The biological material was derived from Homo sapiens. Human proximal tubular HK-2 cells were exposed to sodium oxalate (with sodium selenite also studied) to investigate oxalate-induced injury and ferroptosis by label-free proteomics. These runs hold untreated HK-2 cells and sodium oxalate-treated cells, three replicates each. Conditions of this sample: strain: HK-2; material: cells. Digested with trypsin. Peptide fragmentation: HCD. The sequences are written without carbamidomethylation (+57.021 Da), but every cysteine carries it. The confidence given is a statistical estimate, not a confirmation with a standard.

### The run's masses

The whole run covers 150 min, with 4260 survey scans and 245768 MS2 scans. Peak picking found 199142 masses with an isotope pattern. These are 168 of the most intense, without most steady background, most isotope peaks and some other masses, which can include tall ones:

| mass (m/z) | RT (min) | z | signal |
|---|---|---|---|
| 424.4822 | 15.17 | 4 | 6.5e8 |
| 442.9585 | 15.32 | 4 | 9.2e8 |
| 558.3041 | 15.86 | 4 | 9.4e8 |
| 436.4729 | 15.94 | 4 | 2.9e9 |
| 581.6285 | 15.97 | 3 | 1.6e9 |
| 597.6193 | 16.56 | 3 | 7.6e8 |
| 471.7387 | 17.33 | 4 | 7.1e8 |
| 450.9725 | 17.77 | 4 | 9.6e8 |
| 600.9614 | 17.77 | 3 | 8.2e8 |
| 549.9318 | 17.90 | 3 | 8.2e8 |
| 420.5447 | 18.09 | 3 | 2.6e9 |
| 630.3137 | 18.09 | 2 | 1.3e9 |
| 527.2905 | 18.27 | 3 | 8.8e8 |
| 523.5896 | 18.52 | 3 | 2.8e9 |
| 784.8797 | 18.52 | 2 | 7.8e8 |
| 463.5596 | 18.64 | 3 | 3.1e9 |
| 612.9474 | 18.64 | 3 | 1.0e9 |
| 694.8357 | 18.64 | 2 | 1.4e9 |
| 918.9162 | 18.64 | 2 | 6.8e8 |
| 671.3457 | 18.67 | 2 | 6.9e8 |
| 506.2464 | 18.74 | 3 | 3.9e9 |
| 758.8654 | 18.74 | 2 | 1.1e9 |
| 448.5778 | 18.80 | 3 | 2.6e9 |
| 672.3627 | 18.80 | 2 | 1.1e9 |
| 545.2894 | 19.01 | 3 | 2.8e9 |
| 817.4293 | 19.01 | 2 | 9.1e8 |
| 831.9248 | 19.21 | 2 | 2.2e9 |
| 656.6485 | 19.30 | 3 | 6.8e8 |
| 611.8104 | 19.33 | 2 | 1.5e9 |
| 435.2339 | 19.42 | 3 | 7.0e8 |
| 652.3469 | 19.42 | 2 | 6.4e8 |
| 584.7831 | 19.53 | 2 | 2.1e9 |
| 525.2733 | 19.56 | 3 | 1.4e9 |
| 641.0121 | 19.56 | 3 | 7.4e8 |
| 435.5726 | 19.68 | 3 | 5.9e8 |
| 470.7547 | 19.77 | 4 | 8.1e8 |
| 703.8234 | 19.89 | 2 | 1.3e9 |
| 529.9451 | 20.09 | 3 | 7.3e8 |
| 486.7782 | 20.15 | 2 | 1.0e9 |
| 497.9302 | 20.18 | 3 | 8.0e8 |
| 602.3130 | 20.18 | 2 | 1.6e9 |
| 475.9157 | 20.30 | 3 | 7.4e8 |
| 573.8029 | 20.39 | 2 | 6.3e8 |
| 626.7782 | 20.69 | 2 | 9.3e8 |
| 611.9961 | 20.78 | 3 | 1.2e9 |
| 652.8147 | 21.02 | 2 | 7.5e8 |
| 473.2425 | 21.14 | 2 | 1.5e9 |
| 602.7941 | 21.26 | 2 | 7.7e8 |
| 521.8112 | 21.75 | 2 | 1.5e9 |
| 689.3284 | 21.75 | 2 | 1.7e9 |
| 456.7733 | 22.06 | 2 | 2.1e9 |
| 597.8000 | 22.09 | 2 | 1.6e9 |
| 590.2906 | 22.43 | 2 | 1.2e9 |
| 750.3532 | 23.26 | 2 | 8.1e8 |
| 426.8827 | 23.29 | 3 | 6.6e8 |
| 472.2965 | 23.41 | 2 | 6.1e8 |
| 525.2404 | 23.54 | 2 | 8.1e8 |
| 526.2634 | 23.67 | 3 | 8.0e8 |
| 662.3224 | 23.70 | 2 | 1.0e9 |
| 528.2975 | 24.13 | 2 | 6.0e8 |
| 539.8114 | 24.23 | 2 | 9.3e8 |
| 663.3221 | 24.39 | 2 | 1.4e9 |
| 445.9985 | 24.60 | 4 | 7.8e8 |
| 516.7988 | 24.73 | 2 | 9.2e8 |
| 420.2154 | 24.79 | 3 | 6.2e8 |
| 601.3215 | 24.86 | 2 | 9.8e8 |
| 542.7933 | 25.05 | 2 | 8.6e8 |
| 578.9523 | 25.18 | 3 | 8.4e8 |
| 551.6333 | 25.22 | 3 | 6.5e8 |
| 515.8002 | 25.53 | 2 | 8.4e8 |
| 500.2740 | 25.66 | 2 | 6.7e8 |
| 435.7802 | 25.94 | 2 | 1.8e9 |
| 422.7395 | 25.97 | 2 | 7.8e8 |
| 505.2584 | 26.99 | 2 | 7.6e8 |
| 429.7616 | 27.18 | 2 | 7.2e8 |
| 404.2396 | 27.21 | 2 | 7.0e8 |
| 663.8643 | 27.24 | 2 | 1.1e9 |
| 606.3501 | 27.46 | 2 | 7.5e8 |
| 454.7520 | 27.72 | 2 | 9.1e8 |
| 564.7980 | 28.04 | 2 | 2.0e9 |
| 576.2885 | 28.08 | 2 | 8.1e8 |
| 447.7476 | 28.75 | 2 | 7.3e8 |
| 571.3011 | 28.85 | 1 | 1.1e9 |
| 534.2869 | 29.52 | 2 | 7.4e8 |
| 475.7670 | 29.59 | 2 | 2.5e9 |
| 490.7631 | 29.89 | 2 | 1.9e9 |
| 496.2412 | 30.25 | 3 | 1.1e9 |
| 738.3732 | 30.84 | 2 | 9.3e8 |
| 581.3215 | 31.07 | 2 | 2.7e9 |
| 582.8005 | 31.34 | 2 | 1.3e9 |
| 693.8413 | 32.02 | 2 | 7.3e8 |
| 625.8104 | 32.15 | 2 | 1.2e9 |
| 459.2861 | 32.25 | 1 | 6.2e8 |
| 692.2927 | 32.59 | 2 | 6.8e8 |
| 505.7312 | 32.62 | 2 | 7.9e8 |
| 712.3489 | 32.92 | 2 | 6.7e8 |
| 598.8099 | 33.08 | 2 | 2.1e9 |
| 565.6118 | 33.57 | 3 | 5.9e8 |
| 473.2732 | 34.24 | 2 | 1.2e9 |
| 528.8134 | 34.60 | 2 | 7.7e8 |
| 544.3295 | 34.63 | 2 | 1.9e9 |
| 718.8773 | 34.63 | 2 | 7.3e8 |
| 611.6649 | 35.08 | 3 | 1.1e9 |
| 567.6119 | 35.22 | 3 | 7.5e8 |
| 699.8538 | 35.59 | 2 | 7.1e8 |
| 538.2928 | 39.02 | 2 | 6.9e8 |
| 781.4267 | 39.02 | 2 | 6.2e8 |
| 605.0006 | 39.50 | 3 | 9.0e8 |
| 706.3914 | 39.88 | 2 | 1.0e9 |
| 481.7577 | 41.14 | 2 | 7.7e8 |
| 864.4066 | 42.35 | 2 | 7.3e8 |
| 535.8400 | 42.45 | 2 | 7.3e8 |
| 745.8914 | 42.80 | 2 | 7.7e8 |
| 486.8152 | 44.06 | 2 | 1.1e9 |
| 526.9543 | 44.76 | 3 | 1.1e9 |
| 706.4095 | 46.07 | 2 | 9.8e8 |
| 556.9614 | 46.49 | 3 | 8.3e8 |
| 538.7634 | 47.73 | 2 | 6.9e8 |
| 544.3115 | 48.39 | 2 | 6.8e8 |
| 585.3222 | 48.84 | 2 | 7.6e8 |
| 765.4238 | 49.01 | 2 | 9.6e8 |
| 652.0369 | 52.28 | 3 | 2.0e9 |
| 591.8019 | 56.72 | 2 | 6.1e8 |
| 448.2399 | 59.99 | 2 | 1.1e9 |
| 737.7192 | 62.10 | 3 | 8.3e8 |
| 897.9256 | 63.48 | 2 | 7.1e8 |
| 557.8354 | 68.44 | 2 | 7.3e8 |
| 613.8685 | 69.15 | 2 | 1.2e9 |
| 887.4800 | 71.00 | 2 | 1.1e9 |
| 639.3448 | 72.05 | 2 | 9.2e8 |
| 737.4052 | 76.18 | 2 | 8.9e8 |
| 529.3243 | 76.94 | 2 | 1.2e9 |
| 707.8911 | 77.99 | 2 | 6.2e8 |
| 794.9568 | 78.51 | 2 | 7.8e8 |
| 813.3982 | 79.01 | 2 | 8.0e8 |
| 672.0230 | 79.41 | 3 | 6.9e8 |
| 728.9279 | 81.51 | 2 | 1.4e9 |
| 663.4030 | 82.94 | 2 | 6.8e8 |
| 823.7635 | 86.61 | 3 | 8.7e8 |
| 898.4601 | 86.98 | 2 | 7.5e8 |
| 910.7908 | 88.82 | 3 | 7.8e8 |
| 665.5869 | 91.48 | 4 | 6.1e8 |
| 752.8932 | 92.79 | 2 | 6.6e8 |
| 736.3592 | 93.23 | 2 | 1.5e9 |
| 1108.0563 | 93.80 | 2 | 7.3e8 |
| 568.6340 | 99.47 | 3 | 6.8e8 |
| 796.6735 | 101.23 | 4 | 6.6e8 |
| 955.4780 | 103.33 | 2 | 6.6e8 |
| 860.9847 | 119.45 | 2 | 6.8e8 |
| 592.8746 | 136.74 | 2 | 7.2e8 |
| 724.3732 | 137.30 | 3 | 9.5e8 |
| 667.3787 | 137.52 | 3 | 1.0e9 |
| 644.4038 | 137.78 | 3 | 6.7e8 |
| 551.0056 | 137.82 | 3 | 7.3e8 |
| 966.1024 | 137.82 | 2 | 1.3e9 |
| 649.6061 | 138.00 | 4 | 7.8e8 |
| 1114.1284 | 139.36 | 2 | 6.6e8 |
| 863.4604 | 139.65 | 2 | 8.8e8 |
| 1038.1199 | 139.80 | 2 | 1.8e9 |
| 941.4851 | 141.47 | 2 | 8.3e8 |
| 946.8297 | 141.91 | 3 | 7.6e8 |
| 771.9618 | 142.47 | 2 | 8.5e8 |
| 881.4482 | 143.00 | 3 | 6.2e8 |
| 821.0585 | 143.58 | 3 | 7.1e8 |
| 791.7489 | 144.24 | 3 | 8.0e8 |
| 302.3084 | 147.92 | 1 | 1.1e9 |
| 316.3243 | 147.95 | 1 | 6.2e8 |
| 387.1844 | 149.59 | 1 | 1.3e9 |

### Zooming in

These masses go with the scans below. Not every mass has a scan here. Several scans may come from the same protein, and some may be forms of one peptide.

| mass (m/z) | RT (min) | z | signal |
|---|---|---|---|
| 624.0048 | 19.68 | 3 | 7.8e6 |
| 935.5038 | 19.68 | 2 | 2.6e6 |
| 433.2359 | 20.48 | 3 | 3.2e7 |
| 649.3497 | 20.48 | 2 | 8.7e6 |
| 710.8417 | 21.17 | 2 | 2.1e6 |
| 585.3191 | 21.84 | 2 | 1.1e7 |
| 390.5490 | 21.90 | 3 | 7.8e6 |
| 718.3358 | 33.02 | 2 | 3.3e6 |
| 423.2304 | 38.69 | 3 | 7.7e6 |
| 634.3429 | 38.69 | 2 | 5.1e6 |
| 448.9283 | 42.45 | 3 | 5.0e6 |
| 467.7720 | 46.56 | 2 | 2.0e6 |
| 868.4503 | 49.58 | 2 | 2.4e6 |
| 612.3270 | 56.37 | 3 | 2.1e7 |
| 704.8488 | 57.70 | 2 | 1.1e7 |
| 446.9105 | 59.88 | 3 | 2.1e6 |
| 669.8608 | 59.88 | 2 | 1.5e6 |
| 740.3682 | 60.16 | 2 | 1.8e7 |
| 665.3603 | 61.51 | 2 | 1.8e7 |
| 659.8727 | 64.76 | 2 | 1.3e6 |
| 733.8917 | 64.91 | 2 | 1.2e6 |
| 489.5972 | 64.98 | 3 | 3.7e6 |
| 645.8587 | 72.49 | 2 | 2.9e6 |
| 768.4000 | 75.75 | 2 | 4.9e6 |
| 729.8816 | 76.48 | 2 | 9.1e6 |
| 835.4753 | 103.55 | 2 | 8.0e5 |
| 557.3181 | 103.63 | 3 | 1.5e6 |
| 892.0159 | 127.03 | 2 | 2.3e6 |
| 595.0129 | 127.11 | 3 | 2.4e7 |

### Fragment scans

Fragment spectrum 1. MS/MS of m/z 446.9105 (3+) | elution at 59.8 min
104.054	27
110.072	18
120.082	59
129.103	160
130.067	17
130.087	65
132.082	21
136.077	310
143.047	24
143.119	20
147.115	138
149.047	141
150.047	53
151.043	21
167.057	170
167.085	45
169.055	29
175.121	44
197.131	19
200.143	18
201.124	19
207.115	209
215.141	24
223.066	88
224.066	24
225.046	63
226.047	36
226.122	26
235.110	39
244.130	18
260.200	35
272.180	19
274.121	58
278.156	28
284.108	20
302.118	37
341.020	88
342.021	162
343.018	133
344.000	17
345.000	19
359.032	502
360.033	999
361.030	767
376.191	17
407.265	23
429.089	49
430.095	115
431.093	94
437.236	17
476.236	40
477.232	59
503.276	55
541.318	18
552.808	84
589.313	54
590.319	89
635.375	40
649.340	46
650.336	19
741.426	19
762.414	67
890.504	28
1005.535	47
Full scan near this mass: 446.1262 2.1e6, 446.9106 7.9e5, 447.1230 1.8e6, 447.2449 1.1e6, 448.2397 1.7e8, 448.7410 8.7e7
Fragment matches: 147.115 y1; 278.156 y2; 762.414 y6; 890.504 y7; 1005.535 y8; 503.276 y8++; 552.808 y9++; 235.110 b2; 129.103 y1-H2O; 130.087 y1-NH3; 207.115 a2; 104.054 imm M; 136.077 imm Y
What it could be: {"AYVDKLEELMK": "95%"}

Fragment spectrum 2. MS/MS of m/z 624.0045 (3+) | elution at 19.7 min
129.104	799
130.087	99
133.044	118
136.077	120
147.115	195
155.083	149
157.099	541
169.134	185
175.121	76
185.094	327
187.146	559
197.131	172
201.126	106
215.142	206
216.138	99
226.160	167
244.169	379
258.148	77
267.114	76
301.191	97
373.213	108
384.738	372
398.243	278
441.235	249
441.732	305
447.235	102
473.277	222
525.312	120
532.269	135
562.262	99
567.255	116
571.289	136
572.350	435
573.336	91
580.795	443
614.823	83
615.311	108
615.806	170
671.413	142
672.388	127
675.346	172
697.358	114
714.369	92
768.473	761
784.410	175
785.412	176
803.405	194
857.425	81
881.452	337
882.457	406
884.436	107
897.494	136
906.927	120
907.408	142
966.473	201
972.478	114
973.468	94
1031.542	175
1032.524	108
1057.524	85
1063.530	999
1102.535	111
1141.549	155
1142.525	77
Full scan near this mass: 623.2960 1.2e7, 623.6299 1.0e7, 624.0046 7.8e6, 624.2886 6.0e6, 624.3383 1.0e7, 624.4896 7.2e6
Fragment matches: 147.115 y1; 244.169 y2; 473.277 y4; 572.350 y5; 671.413 y6; 768.473 y7; 384.738 y7++; 1057.524 y9; 973.468 b8; 1102.535 b9; 129.104 y1-H2O; 130.087 y1-NH3; 1141.549 y10-NH3; 571.289 y10-NH3++; 525.312 internal PVVTQ; 133.044 imm C(cam)
What it could be: {"IKELNNTCEPVVTQPK": "99%"}

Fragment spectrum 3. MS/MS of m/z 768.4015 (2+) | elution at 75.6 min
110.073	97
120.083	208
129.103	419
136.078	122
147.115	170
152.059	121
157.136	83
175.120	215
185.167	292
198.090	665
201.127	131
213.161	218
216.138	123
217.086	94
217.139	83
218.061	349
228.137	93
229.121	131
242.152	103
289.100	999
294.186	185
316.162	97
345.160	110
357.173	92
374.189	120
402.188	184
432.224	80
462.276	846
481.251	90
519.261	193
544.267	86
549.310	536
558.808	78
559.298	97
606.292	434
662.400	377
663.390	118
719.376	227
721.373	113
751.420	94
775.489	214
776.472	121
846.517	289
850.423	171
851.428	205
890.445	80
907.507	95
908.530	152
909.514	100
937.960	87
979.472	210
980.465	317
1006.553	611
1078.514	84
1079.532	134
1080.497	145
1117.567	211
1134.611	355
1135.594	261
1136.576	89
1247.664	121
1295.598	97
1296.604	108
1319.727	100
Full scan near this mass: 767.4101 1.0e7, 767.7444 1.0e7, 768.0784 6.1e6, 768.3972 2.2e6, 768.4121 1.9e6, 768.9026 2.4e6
Fragment matches: 147.115 y1; 294.186 y2; 462.276 y4; 549.310 y5; 662.400 y6; 775.489 y7; 846.517 y8; 1006.553 y9; 1134.611 y10; 218.061 b2; 289.100 b3; 402.188 b4; 129.103 y1-H2O; 558.808 y10-H2O++; 559.298 y10-NH3++; 374.189 a4; 201.127 internal LS; 242.152 internal LQ; 345.160 internal CAL; 120.083 imm F
What it could be: {"GCALQCAILSPAFK": "99%"}
Probable co-eluting peptide: VLSKPPEGVVSEVEMLSSQER, 3+, precursor 767.41. Ions: 175.120 y1; 213.161 b2; 432.224 y3; 519.261 y4; 606.292 y5; 719.376 y6; 850.423 y7

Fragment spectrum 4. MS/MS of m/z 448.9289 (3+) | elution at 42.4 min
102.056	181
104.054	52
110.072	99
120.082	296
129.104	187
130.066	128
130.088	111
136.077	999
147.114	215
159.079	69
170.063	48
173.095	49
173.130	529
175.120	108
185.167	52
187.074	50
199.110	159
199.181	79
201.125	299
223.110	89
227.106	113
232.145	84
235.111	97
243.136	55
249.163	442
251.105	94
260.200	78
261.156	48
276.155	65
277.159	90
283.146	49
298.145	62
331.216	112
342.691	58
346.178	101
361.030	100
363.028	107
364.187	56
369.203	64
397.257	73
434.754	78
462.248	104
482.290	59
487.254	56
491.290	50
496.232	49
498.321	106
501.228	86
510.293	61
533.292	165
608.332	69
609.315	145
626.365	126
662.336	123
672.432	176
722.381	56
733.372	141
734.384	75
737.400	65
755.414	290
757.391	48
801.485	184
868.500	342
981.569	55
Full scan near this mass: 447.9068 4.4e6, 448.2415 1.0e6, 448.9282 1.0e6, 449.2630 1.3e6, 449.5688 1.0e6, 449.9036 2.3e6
Fragment matches: 147.114 y1; 260.200 y2; 397.257 y3; 626.365 y5; 755.414 y6; 868.500 y7; 434.754 y7++; 981.569 y8; 491.290 y8++; 277.159 b2; 364.187 b3; 129.104 y1-H2O; 130.088 y1-NH3; 737.400 y6-H2O; 369.203 y6-H2O++; 482.290 y8-H2O++; 346.178 b3-H2O; 249.163 a2; 173.130 internal SL-CO; 201.125 internal SL; 223.110 internal YS-CO; 243.136 internal LE; 251.105 internal YS; 102.056 imm E; 110.072 imm H; 136.077 imm Y
What it could be: {"LYSLLEQTHLK": "99%"}

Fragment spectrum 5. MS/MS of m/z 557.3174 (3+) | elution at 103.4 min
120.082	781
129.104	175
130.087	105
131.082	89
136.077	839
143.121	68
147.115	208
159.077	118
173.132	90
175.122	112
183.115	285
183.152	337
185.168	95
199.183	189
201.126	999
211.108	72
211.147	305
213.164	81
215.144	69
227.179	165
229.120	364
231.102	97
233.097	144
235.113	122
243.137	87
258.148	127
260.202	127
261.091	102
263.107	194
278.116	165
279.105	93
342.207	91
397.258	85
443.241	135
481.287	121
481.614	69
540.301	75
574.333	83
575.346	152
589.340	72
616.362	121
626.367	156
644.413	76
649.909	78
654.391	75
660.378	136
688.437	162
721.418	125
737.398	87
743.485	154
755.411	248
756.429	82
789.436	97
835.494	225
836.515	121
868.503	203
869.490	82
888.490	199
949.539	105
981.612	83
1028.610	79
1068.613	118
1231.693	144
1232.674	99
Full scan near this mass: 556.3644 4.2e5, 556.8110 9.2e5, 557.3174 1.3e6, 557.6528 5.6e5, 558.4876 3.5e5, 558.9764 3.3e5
Relative to scan 4, the neutral mass is about 325.17 Da heavier. Recurring here: that scan's y1, y2, y3, y5, y6 and y7.
Fragment matches: 147.115 y1; 260.202 y2; 397.258 y3; 626.367 y5; 755.411 y6; 868.503 y7; 1068.613 y9; 1231.693 y10; 721.418 y12++; 229.120 b2; 129.104 y1-H2O; 130.087 y1-NH3; 481.287 y4-NH3; 737.398 y6-H2O; 211.108 b2-H2O; 201.126 a2; 136.077 imm Y
What it could be: {"EVPLYSLLEQTHLK": "99%"}

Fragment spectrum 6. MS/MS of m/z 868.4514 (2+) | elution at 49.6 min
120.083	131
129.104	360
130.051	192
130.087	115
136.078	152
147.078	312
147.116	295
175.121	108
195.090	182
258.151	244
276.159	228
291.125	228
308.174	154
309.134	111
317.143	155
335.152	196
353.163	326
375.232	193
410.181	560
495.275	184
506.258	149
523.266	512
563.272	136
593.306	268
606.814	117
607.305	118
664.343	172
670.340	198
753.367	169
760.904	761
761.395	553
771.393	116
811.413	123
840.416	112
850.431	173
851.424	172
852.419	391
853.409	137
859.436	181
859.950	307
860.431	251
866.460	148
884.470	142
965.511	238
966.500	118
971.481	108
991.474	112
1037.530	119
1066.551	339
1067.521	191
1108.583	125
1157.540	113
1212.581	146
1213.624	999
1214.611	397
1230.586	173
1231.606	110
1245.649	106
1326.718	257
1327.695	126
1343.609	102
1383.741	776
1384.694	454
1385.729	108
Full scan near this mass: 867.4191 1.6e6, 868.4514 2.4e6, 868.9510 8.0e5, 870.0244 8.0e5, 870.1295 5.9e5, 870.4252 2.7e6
Fragment matches: 147.116 y1; 276.159 y2; 375.232 y3; 506.258 y4; 593.306 y5; 664.343 y6; 852.419 y8; 965.511 y9; 1066.551 y10; 1213.624 y11; 607.305 y11++; 1326.718 y12; 1383.741 y13; 760.904 y14++; 811.413 y15++; 353.163 b3; 410.181 b4; 523.266 b5; 670.340 b6; 771.393 b7; 884.470 b8; 971.481 b9; 129.104 y1-H2O; 130.087 y1-NH3; 258.151 y2-H2O; 335.152 b3-H2O; 753.367 b7-H2O; 866.460 b8-H2O; 1212.581 b12-H2O; 606.814 b12-H2O++; 495.275 a5; 859.436 p-H2O++; 859.950 p-NH3++; 195.090 internal HG; 308.174 internal HGI; 120.083 imm F
What it could be: {"NTHGIFTISTASMVEK": "99%"}

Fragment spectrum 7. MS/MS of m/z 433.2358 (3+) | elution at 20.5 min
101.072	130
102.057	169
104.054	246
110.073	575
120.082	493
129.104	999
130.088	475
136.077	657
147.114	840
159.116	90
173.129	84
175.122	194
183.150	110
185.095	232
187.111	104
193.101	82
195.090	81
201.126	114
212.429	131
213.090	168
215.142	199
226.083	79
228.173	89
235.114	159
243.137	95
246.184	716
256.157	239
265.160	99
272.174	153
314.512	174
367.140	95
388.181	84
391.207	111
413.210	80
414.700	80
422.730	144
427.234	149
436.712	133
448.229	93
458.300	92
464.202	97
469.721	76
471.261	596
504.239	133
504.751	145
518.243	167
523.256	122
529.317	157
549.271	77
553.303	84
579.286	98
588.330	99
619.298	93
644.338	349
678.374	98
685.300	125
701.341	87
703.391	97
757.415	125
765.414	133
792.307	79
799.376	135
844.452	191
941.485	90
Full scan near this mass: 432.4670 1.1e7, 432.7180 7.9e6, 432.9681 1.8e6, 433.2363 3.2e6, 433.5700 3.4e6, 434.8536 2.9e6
Fragment matches: 175.122 y1; 272.174 y2; 529.317 y4; 265.160 y4++; 644.338 y5; 757.415 y6; 844.452 y7; 422.730 y7++; 471.261 y8++; 256.157 y4-H2O++; 226.083 b2-H2O; 523.256 b5-H2O; 504.751 b9-H2O++; 101.072 a1; 427.234 p-H2O+++; 413.210 internal DLPS; 102.057 imm E
What it could be: {"QDLPSLDEKPR": "99%"}

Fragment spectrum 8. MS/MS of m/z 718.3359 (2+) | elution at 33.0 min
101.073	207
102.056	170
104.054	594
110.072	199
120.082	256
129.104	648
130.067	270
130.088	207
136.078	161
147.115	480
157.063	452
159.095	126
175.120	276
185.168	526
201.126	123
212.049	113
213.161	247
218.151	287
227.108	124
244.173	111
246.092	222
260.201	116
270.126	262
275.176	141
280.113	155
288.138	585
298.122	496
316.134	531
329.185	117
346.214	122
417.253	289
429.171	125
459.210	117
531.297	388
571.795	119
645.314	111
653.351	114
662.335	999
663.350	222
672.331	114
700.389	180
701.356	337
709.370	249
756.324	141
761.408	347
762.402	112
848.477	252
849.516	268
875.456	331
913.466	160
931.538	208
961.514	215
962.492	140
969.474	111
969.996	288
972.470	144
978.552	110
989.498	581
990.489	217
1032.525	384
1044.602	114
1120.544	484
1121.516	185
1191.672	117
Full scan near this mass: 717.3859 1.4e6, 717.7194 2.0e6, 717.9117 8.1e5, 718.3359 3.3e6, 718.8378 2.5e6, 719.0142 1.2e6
Fragment matches: 147.115 y1; 218.151 y2; 346.214 y3; 417.253 y4; 531.297 y5; 662.335 y6; 761.408 y7; 875.456 y8; 989.498 y9; 1120.544 y10; 316.134 b2; 129.104 y1-H2O; 130.088 y1-NH3; 201.126 y2-NH3; 329.185 y3-NH3; 645.314 y6-NH3; 972.470 y9-NH3; 298.122 b2-H2O; 429.171 b3-H2O; 756.324 b6-H2O; 102.056 a1; 288.138 a2; 246.092 internal MN; 459.210 internal MNNV; 101.073 imm Q; 104.054 imm M; 159.095 imm W
What it could be: {"EWMNNVMNAQAK": "99%"}

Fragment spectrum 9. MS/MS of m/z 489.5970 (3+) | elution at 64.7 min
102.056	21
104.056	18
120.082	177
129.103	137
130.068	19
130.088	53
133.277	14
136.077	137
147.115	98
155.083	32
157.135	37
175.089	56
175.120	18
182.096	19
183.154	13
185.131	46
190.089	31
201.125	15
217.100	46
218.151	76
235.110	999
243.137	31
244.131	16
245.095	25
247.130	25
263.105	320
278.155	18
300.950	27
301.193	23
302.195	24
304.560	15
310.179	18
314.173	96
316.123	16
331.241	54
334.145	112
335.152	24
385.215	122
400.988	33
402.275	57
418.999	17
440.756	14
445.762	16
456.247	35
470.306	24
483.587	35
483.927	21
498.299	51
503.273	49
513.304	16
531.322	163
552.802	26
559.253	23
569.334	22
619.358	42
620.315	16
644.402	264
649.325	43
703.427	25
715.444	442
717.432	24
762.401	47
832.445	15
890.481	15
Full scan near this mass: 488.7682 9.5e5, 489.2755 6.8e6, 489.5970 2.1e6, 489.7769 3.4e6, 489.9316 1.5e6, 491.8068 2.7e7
Against scan 1, this peptide measures about 128.06 Da heavier. The peaks in common include scan 1's y1, y2, y6, y8++ and y9++.
Fragment matches: 147.115 y1; 278.155 y2; 649.325 y5; 762.401 y6; 445.762 y7++; 503.273 y8++; 552.802 y9++; 129.103 y1-H2O; 130.088 y1-NH3; 182.096 b2-H2O; 559.253 b5-H2O; 483.587 p-H2O+++; 102.056 imm E; 104.056 imm M; 136.077 imm Y
What it could be: {"QAYVDKLEELMK": "90%"}

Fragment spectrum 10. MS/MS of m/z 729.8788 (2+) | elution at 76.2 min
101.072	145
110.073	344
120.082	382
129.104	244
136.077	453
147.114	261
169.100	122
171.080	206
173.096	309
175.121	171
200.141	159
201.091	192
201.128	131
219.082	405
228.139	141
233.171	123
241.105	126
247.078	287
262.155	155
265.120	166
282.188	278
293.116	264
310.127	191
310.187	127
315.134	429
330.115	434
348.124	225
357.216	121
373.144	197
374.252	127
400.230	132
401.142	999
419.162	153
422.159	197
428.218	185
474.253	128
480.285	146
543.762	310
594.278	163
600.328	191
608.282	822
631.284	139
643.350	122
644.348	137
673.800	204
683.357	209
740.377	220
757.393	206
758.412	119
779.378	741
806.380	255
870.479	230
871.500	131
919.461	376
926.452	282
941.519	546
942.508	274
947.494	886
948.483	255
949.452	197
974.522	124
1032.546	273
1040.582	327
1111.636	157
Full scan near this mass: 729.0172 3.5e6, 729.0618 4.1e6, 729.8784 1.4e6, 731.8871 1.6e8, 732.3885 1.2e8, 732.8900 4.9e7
Fragment matches: 147.114 y1; 480.285 y4; 643.350 y5; 757.393 y6; 870.479 y7; 941.519 y8; 1040.582 y9; 1111.636 y10; 247.078 b2; 348.124 b3; 419.162 b4; 129.104 y1-H2O; 740.377 y6-NH3; 330.115 b3-H2O; 219.082 a2; 136.077 imm Y
What it could be: {"DMTAVALNYGIYK": "99%"}

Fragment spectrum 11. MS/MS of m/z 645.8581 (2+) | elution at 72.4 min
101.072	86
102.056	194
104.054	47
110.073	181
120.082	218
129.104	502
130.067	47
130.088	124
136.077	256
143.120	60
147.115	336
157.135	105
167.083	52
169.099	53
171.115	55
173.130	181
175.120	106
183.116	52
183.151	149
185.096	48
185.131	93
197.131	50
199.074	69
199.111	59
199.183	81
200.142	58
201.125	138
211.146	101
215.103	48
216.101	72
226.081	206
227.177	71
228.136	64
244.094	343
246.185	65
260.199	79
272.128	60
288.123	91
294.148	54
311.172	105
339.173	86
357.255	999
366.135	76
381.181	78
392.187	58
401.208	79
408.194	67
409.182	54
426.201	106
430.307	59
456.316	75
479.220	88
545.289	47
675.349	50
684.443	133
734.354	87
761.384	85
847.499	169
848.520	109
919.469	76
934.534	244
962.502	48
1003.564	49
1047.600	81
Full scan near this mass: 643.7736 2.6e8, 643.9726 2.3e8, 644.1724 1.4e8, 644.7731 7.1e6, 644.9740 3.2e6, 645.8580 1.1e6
Fragment matches: 147.115 y1; 260.199 y2; 357.255 y3; 456.316 y4; 684.443 y6; 847.499 y7; 934.534 y8; 1047.600 y9; 244.094 b2; 129.104 y1-H2O; 130.088 y1-NH3; 226.081 b2-H2O; 339.173 b3-H2O; 426.201 b4-H2O; 102.056 a1; 216.101 a2; 173.130 internal LS-CO; 183.116 internal LS-H2O; 183.151 internal PL-CO; 197.131 internal VP; 200.142 internal NL-CO; 201.125 internal LS; 211.146 internal PL; 228.136 internal NL; 366.135 internal SYD; 392.187 internal YDL; 479.220 internal LSYD; 136.077 imm Y
What it could be: {"ENLSYDLVPLK": "99%"}

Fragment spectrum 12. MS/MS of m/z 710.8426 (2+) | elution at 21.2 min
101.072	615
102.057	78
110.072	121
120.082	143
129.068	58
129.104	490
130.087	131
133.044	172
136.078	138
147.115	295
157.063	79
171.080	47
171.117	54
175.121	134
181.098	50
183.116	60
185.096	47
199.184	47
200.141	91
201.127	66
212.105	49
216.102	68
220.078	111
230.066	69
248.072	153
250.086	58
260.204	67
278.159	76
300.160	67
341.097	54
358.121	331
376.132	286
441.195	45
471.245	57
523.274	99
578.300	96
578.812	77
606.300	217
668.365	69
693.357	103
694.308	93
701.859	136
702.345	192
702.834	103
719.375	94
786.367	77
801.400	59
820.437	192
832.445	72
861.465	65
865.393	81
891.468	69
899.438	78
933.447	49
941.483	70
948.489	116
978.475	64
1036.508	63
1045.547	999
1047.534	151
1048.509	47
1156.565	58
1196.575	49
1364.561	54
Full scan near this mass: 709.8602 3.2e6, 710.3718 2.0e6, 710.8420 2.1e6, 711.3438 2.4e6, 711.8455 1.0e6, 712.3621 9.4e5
Fragment matches: 147.115 y1; 260.204 y2; 606.300 y5; 719.375 y6; 820.437 y7; 891.468 y8; 948.489 y9; 1045.547 y10; 523.274 y10++; 248.072 b2; 376.132 b3; 129.104 y1-H2O; 130.087 y1-NH3; 702.345 y6-NH3; 1156.565 y11-NH3; 578.300 y11-H2O++; 358.121 b3-H2O; 133.044 a1; 220.078 a2; 129.068 internal GA; 216.102 internal SQ; 101.072 imm Q; 102.057 imm E
What it could be: {"CSQPGATIGCEIK": "99%"}

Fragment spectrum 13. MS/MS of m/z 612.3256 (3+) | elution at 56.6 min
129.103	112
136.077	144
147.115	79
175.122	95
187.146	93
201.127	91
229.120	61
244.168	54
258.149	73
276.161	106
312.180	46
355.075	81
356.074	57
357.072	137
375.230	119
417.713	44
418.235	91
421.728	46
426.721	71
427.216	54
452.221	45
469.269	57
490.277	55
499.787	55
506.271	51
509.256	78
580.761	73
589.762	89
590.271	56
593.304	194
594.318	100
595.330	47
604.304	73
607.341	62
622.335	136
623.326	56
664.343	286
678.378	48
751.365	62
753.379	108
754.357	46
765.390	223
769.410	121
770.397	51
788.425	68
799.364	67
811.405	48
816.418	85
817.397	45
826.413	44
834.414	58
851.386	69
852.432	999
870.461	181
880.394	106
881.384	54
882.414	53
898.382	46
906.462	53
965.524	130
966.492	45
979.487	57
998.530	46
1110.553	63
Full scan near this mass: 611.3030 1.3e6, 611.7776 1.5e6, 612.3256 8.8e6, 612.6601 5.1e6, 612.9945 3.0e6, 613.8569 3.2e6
Relative to scan 6, this peptide measures about 99.07 Da heavier. Shared peaks include scan 6's y1, y2, y3, y5, y6 and y8. Moved by the same mass: scan 6's b4 to 509.256 (b5 here), b5 to 622.335 (b6 here), b6 to 769.410 (b7 here), b7 to 870.461 (b8 here).
Fragment matches: 147.115 y1; 276.161 y2; 375.230 y3; 506.271 y4; 593.304 y5; 664.343 y6; 765.390 y7; 852.432 y8; 426.721 y8++; 509.256 b5; 622.335 b6; 769.410 b7; 870.461 b8; 129.103 y1-H2O; 258.149 y2-H2O; 834.414 y8-H2O; 417.713 y8-H2O++; 427.216 b8-NH3++; 965.524 b9-H2O; 201.127 internal IS; 229.120 internal VE
What it could be: {"VNTHGIFTISTASMVEK": "99%"}

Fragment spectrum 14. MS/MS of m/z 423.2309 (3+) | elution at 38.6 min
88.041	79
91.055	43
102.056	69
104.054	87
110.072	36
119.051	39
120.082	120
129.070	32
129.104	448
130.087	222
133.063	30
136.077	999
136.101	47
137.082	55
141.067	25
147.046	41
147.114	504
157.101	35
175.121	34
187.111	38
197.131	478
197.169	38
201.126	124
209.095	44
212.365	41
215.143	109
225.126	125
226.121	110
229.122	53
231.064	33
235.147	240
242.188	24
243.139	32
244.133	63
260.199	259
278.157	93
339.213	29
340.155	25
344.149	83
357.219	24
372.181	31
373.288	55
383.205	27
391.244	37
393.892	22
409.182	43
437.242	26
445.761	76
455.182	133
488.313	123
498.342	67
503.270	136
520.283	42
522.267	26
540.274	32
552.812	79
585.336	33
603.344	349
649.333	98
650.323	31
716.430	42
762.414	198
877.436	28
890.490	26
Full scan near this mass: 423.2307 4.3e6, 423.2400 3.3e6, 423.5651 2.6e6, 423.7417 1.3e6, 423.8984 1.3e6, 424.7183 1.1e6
Compared with scan 1, this peptide measures about 71.04 Da lighter. Recurring here: scan 1's y1, y2, y6, y7, y8++ and y9++.
Fragment matches: 147.114 y1; 278.157 y2; 391.244 y3; 520.283 y4; 649.333 y5; 762.414 y6; 890.490 y7; 445.761 y7++; 503.270 y8++; 552.812 y9++; 877.436 b7; 129.104 y1-H2O; 130.087 y1-NH3; 437.242 y7-NH3++; 235.147 a2; 215.143 internal LE-CO; 225.126 internal LE-H2O; 242.188 internal KL; 243.139 internal LE; 244.133 internal DK; 357.219 internal DKL; 372.181 internal LEE; 88.041 imm D; 102.056 imm E; 104.054 imm M; 136.077 imm Y; 137.082 imm Y iso1
What it could be: {"YVDKLEELMK": "99%"}

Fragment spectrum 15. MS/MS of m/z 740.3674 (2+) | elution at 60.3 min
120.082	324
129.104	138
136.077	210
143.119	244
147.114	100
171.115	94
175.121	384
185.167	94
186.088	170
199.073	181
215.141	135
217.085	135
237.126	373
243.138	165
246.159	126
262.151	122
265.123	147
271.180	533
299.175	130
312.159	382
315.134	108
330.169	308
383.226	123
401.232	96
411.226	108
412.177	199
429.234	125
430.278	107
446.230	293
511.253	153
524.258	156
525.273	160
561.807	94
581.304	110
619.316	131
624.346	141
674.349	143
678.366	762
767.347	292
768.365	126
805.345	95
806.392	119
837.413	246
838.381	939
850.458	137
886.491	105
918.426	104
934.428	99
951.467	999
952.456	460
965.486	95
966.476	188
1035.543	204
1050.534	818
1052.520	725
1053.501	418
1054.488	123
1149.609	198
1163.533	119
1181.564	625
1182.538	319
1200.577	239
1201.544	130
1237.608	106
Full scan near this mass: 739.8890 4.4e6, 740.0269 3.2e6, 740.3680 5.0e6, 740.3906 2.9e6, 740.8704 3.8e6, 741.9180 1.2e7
Fragment matches: 175.121 y1; 524.258 y4; 767.347 y6; 838.381 y7; 951.467 y8; 1052.520 y9; 1181.564 y10; 186.088 b3; 299.175 b4; 934.428 y8-NH3; 1163.533 y10-H2O; 511.253 b6-H2O; 624.346 b7-H2O; 271.180 a4; 315.134 internal ANE; 120.082 imm F
What it could be: {"AGGIETIANEFSDR": "90%"}

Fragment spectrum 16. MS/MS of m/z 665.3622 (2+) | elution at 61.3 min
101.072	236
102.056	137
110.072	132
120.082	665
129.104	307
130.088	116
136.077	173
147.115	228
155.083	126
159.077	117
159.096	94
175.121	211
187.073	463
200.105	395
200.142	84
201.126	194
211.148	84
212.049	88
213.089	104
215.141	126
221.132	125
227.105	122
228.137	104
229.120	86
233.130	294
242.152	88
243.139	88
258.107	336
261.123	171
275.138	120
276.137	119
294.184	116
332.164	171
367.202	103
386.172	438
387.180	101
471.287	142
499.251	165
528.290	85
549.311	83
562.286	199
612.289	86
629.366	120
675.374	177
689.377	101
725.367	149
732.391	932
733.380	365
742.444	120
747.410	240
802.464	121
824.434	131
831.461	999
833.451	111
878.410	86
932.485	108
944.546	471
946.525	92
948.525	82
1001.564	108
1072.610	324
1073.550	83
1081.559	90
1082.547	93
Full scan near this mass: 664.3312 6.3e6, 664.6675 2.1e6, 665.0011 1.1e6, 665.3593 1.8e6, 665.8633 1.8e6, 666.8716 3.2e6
Fragment matches: 175.121 y1; 562.286 y4; 675.374 y5; 732.391 y6; 831.461 y7; 944.546 y8; 1072.610 y9; 187.073 b2; 258.107 b3; 386.172 b4; 499.251 b5; 528.290 y9-NH3++; 159.077 a2; 101.072 imm Q
What it could be: {"DAAQIVGLNCLR": "99%"}

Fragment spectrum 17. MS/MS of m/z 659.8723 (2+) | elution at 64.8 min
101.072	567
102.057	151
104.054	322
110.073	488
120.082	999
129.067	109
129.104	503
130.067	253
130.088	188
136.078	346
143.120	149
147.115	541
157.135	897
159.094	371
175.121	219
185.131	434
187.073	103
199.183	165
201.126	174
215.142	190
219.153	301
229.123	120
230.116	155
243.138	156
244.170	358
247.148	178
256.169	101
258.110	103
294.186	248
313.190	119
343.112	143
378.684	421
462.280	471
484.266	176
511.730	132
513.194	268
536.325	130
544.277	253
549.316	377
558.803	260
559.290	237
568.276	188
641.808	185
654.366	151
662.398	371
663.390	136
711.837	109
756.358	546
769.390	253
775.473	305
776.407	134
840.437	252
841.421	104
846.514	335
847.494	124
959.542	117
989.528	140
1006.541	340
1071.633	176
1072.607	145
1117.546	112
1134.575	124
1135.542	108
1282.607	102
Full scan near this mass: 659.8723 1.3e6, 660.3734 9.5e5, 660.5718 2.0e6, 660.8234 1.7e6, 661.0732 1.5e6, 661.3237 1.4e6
Relative to scan 3, the neutral mass is about 217.06 Da lighter. Shared peaks include scan 3's y1, y2, y4, y5, y6, y7, y8 and y9. Moved by the same mass: that scan's b4 to 185.131 (b2 here).
Fragment matches: 147.115 y1; 294.186 y2; 462.280 y4; 549.316 y5; 662.398 y6; 775.473 y7; 846.514 y8; 1006.541 y9; 185.131 b2; 313.190 b3; 129.104 y1-H2O; 130.088 y1-NH3; 989.528 y9-NH3; 558.803 y10-H2O++; 559.290 y10-NH3++; 840.437 b8-NH3; 157.135 a2; 101.072 imm Q; 120.082 imm F
What it could be: {"ALQCAILSPAFK": "99%"}

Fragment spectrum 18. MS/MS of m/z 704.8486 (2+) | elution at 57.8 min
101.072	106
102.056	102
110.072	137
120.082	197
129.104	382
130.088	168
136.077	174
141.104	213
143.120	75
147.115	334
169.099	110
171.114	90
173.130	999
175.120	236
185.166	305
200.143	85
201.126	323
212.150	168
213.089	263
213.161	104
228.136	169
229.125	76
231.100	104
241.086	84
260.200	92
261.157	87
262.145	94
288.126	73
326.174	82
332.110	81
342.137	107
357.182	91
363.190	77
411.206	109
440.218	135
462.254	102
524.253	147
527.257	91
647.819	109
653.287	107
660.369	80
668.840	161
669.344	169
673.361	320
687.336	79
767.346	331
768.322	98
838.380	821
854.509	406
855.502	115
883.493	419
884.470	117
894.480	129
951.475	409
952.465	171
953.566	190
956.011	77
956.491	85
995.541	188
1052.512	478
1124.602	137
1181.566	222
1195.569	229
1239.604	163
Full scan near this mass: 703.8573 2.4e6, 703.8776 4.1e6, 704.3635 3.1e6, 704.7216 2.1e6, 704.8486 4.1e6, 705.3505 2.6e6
Against scan 15, the neutral mass is about 71.04 Da lighter. Shared peaks include scan 15's y1, y4, y6, y7, y8, y9 and y10. Shifted by that mass: scan 15's b4 to 228.136 (b3 here).
Fragment matches: 175.120 y1; 524.253 y4; 653.287 y5; 767.346 y6; 838.380 y7; 951.475 y8; 1052.512 y9; 1181.566 y10; 647.819 y11++; 228.136 b3; 357.182 b4; 440.218 b5-H2O; 200.143 a3; 102.056 imm E; 120.082 imm F
What it could be: {"GGIETIANEFSDR": "99%"}

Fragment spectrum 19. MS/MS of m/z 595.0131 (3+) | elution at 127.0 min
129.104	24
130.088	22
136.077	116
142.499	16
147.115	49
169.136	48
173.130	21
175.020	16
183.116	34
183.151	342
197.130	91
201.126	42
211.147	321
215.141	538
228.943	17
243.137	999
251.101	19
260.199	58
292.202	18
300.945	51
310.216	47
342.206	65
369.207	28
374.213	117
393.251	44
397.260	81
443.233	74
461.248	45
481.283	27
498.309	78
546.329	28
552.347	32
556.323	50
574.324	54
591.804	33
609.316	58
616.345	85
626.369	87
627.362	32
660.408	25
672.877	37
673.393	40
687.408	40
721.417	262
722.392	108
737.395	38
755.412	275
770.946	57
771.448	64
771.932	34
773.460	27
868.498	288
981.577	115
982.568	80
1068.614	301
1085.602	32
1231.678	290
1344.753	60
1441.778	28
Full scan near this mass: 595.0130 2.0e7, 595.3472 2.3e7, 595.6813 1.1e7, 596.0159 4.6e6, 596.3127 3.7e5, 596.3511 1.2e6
Relative to scan 5, this peptide measures about 113.09 Da heavier. Recurring here: that scan's y2, y3, y5, y6, y7, y9, y10 and y12++. Moved by the same mass: that scan's b2 to 342.206 (b3 here).
Fragment matches: 147.115 y1; 260.199 y2; 397.260 y3; 498.309 y4; 626.369 y5; 755.412 y6; 868.498 y7; 981.577 y8; 1068.614 y9; 1231.678 y10; 616.345 y10++; 1344.753 y11; 672.877 y11++; 721.417 y12++; 770.946 y13++; 243.137 b2; 342.206 b3; 552.347 b5; 129.104 y1-H2O; 130.088 y1-NH3; 481.283 y4-NH3; 737.395 y6-H2O; 369.207 y6-H2O++; 215.141 a2; 169.136 internal VP-CO; 173.130 internal SL-CO; 183.116 internal SL-H2O; 183.151 internal PL-CO; 197.130 internal VP; 201.126 internal SL; 211.147 internal PL; 310.216 internal VPL; 374.213 internal PLY; 461.248 internal PLYS; 136.077 imm Y; 771.448 y13++ iso1
What it could be: {"IEVPLYSLLEQTHLK": "99%"}

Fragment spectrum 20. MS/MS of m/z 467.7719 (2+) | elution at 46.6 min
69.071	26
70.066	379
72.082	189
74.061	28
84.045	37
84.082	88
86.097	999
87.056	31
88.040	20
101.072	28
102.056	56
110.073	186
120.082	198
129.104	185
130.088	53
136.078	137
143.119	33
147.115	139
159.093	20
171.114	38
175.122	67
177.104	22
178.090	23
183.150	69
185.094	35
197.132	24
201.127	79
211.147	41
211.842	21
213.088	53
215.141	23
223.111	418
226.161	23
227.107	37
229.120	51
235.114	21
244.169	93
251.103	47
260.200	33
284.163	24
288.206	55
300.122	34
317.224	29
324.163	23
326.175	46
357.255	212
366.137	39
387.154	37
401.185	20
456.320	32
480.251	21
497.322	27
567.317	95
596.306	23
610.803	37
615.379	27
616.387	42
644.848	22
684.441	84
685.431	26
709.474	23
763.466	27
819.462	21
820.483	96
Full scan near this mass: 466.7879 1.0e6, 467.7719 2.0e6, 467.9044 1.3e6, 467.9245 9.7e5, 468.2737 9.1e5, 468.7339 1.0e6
Compared with scan 11, the neutral mass is about 356.17 Da lighter. Recurring here: scan 11's y1, y2, y3, y4 and y6.
Fragment matches: 147.115 y1; 260.200 y2; 357.255 y3; 456.320 y4; 684.441 y6; 251.103 b2; 366.137 b3; 129.104 y1-H2O; 130.088 y1-NH3; 223.111 a2; 183.150 internal PL-CO; 197.132 internal VP; 201.127 internal DL-CO; 211.147 internal PL; 229.120 internal DL; 70.066 imm P; 72.082 imm V; 84.082 imm K-NH3; 86.097 imm L/I; 88.040 imm D; 136.078 imm Y
What it could be: {"SYDLVPLK": "70%"}

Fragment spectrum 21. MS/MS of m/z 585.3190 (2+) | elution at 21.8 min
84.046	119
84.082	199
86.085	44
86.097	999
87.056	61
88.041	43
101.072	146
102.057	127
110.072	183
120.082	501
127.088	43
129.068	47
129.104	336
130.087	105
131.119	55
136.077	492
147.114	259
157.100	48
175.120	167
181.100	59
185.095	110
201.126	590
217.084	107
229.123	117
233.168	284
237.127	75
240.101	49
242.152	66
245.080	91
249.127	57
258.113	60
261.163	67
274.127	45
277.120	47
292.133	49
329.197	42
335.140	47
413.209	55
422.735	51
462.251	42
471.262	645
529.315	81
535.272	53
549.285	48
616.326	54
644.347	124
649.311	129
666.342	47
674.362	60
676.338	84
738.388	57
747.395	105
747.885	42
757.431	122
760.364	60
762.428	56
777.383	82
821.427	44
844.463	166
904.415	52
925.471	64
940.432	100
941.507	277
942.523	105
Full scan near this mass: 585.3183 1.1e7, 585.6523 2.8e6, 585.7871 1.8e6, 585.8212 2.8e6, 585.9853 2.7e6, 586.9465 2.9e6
Relative to scan 7, this peptide measures about 128.06 Da lighter. Shared peaks include that scan's y1, y4, y5, y6, y7, y7++ and y8++.
Fragment matches: 175.120 y1; 529.315 y4; 644.347 y5; 757.431 y6; 844.463 y7; 422.735 y7++; 941.507 y8; 471.262 y8++; 229.123 b2; 413.209 b4; 462.251 y8-H2O++; 88.041 a1; 201.126 a2; 84.046 imm E-H2O; 84.082 imm K-NH3; 86.097 imm L/I; 102.057 imm E
What it could be: {"DLPSLDEKPR": "99%"}

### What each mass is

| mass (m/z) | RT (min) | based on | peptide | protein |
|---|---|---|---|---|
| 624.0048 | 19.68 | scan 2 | IKELNNTCEPVVTQPK | HSPH1 |
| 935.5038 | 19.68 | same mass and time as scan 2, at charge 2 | IKELNNTCEPVVTQPK | HSPH1 |
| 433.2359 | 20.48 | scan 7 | QDLPSLDEKPR | HSPH1 |
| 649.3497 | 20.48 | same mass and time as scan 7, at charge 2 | QDLPSLDEKPR | HSPH1 |
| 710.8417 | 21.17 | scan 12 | CSQPGATIGCEIK | PHF6 |
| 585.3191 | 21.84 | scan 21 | DLPSLDEKPR | HSPH1 |
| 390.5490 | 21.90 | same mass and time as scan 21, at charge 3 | DLPSLDEKPR | HSPH1 |
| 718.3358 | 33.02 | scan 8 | EWMNNVMNAQAK | HSPH1 |
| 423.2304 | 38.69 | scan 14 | YVDKLEELMK | HSPH1 |
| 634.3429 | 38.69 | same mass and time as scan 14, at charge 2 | YVDKLEELMK | HSPH1 |
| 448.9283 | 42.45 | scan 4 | LYSLLEQTHLK | HSPH1 |
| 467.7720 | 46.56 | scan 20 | SYDLVPLK (uncertain) | HSPH1, if the peptide is right |
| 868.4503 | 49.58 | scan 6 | NTHGIFTISTASMVEK | HSPH1 |
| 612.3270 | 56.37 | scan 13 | VNTHGIFTISTASMVEK | HSPH1 |
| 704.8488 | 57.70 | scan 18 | GGIETIANEFSDR | HSPH1 |
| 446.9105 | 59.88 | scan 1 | AYVDKLEELMK | HSPH1 |
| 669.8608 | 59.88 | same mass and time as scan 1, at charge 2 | AYVDKLEELMK | HSPH1 |
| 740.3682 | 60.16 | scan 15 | AGGIETIANEFSDR | HSPH1 |
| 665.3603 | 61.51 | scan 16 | DAAQIVGLNCLR | HSPH1 |
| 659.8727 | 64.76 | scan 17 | ALQCAILSPAFK | HSPH1 (or a close relative) |
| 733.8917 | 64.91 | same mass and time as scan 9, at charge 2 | QAYVDKLEELMK | HSPH1 |
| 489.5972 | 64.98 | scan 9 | QAYVDKLEELMK | HSPH1 |
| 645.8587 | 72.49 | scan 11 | ENLSYDLVPLK | HSPH1 |
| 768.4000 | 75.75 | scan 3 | GCALQCAILSPAFK | HSPH1 (or a close relative) |
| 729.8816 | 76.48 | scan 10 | DMTAVALNYGIYK | HSPH1 |
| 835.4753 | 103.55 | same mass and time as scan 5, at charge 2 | EVPLYSLLEQTHLK | HSPH1 |
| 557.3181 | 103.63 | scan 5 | EVPLYSLLEQTHLK | HSPH1 |
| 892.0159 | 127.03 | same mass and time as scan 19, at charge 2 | IEVPLYSLLEQTHLK | HSPH1 |
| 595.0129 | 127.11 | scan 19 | IEVPLYSLLEQTHLK | HSPH1 |

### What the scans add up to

- Scans 1, 2, 3, 4, 5, 6, 7, 8, 9, 10, 11, 13, 14, 15, 16, 17, 18, 19 and 21: 19 peptides of Heat shock protein 105 kDa (HSPH1, Q92598). These scans cover residues 20-33, 85-95, 158-169, 173-196, 317-331, 375-388, 484-500, 686-697, 760-771 and 789-804 of its 858 residues. 2 of the peptides could also come from a close relative. Scan 20 may belong here too.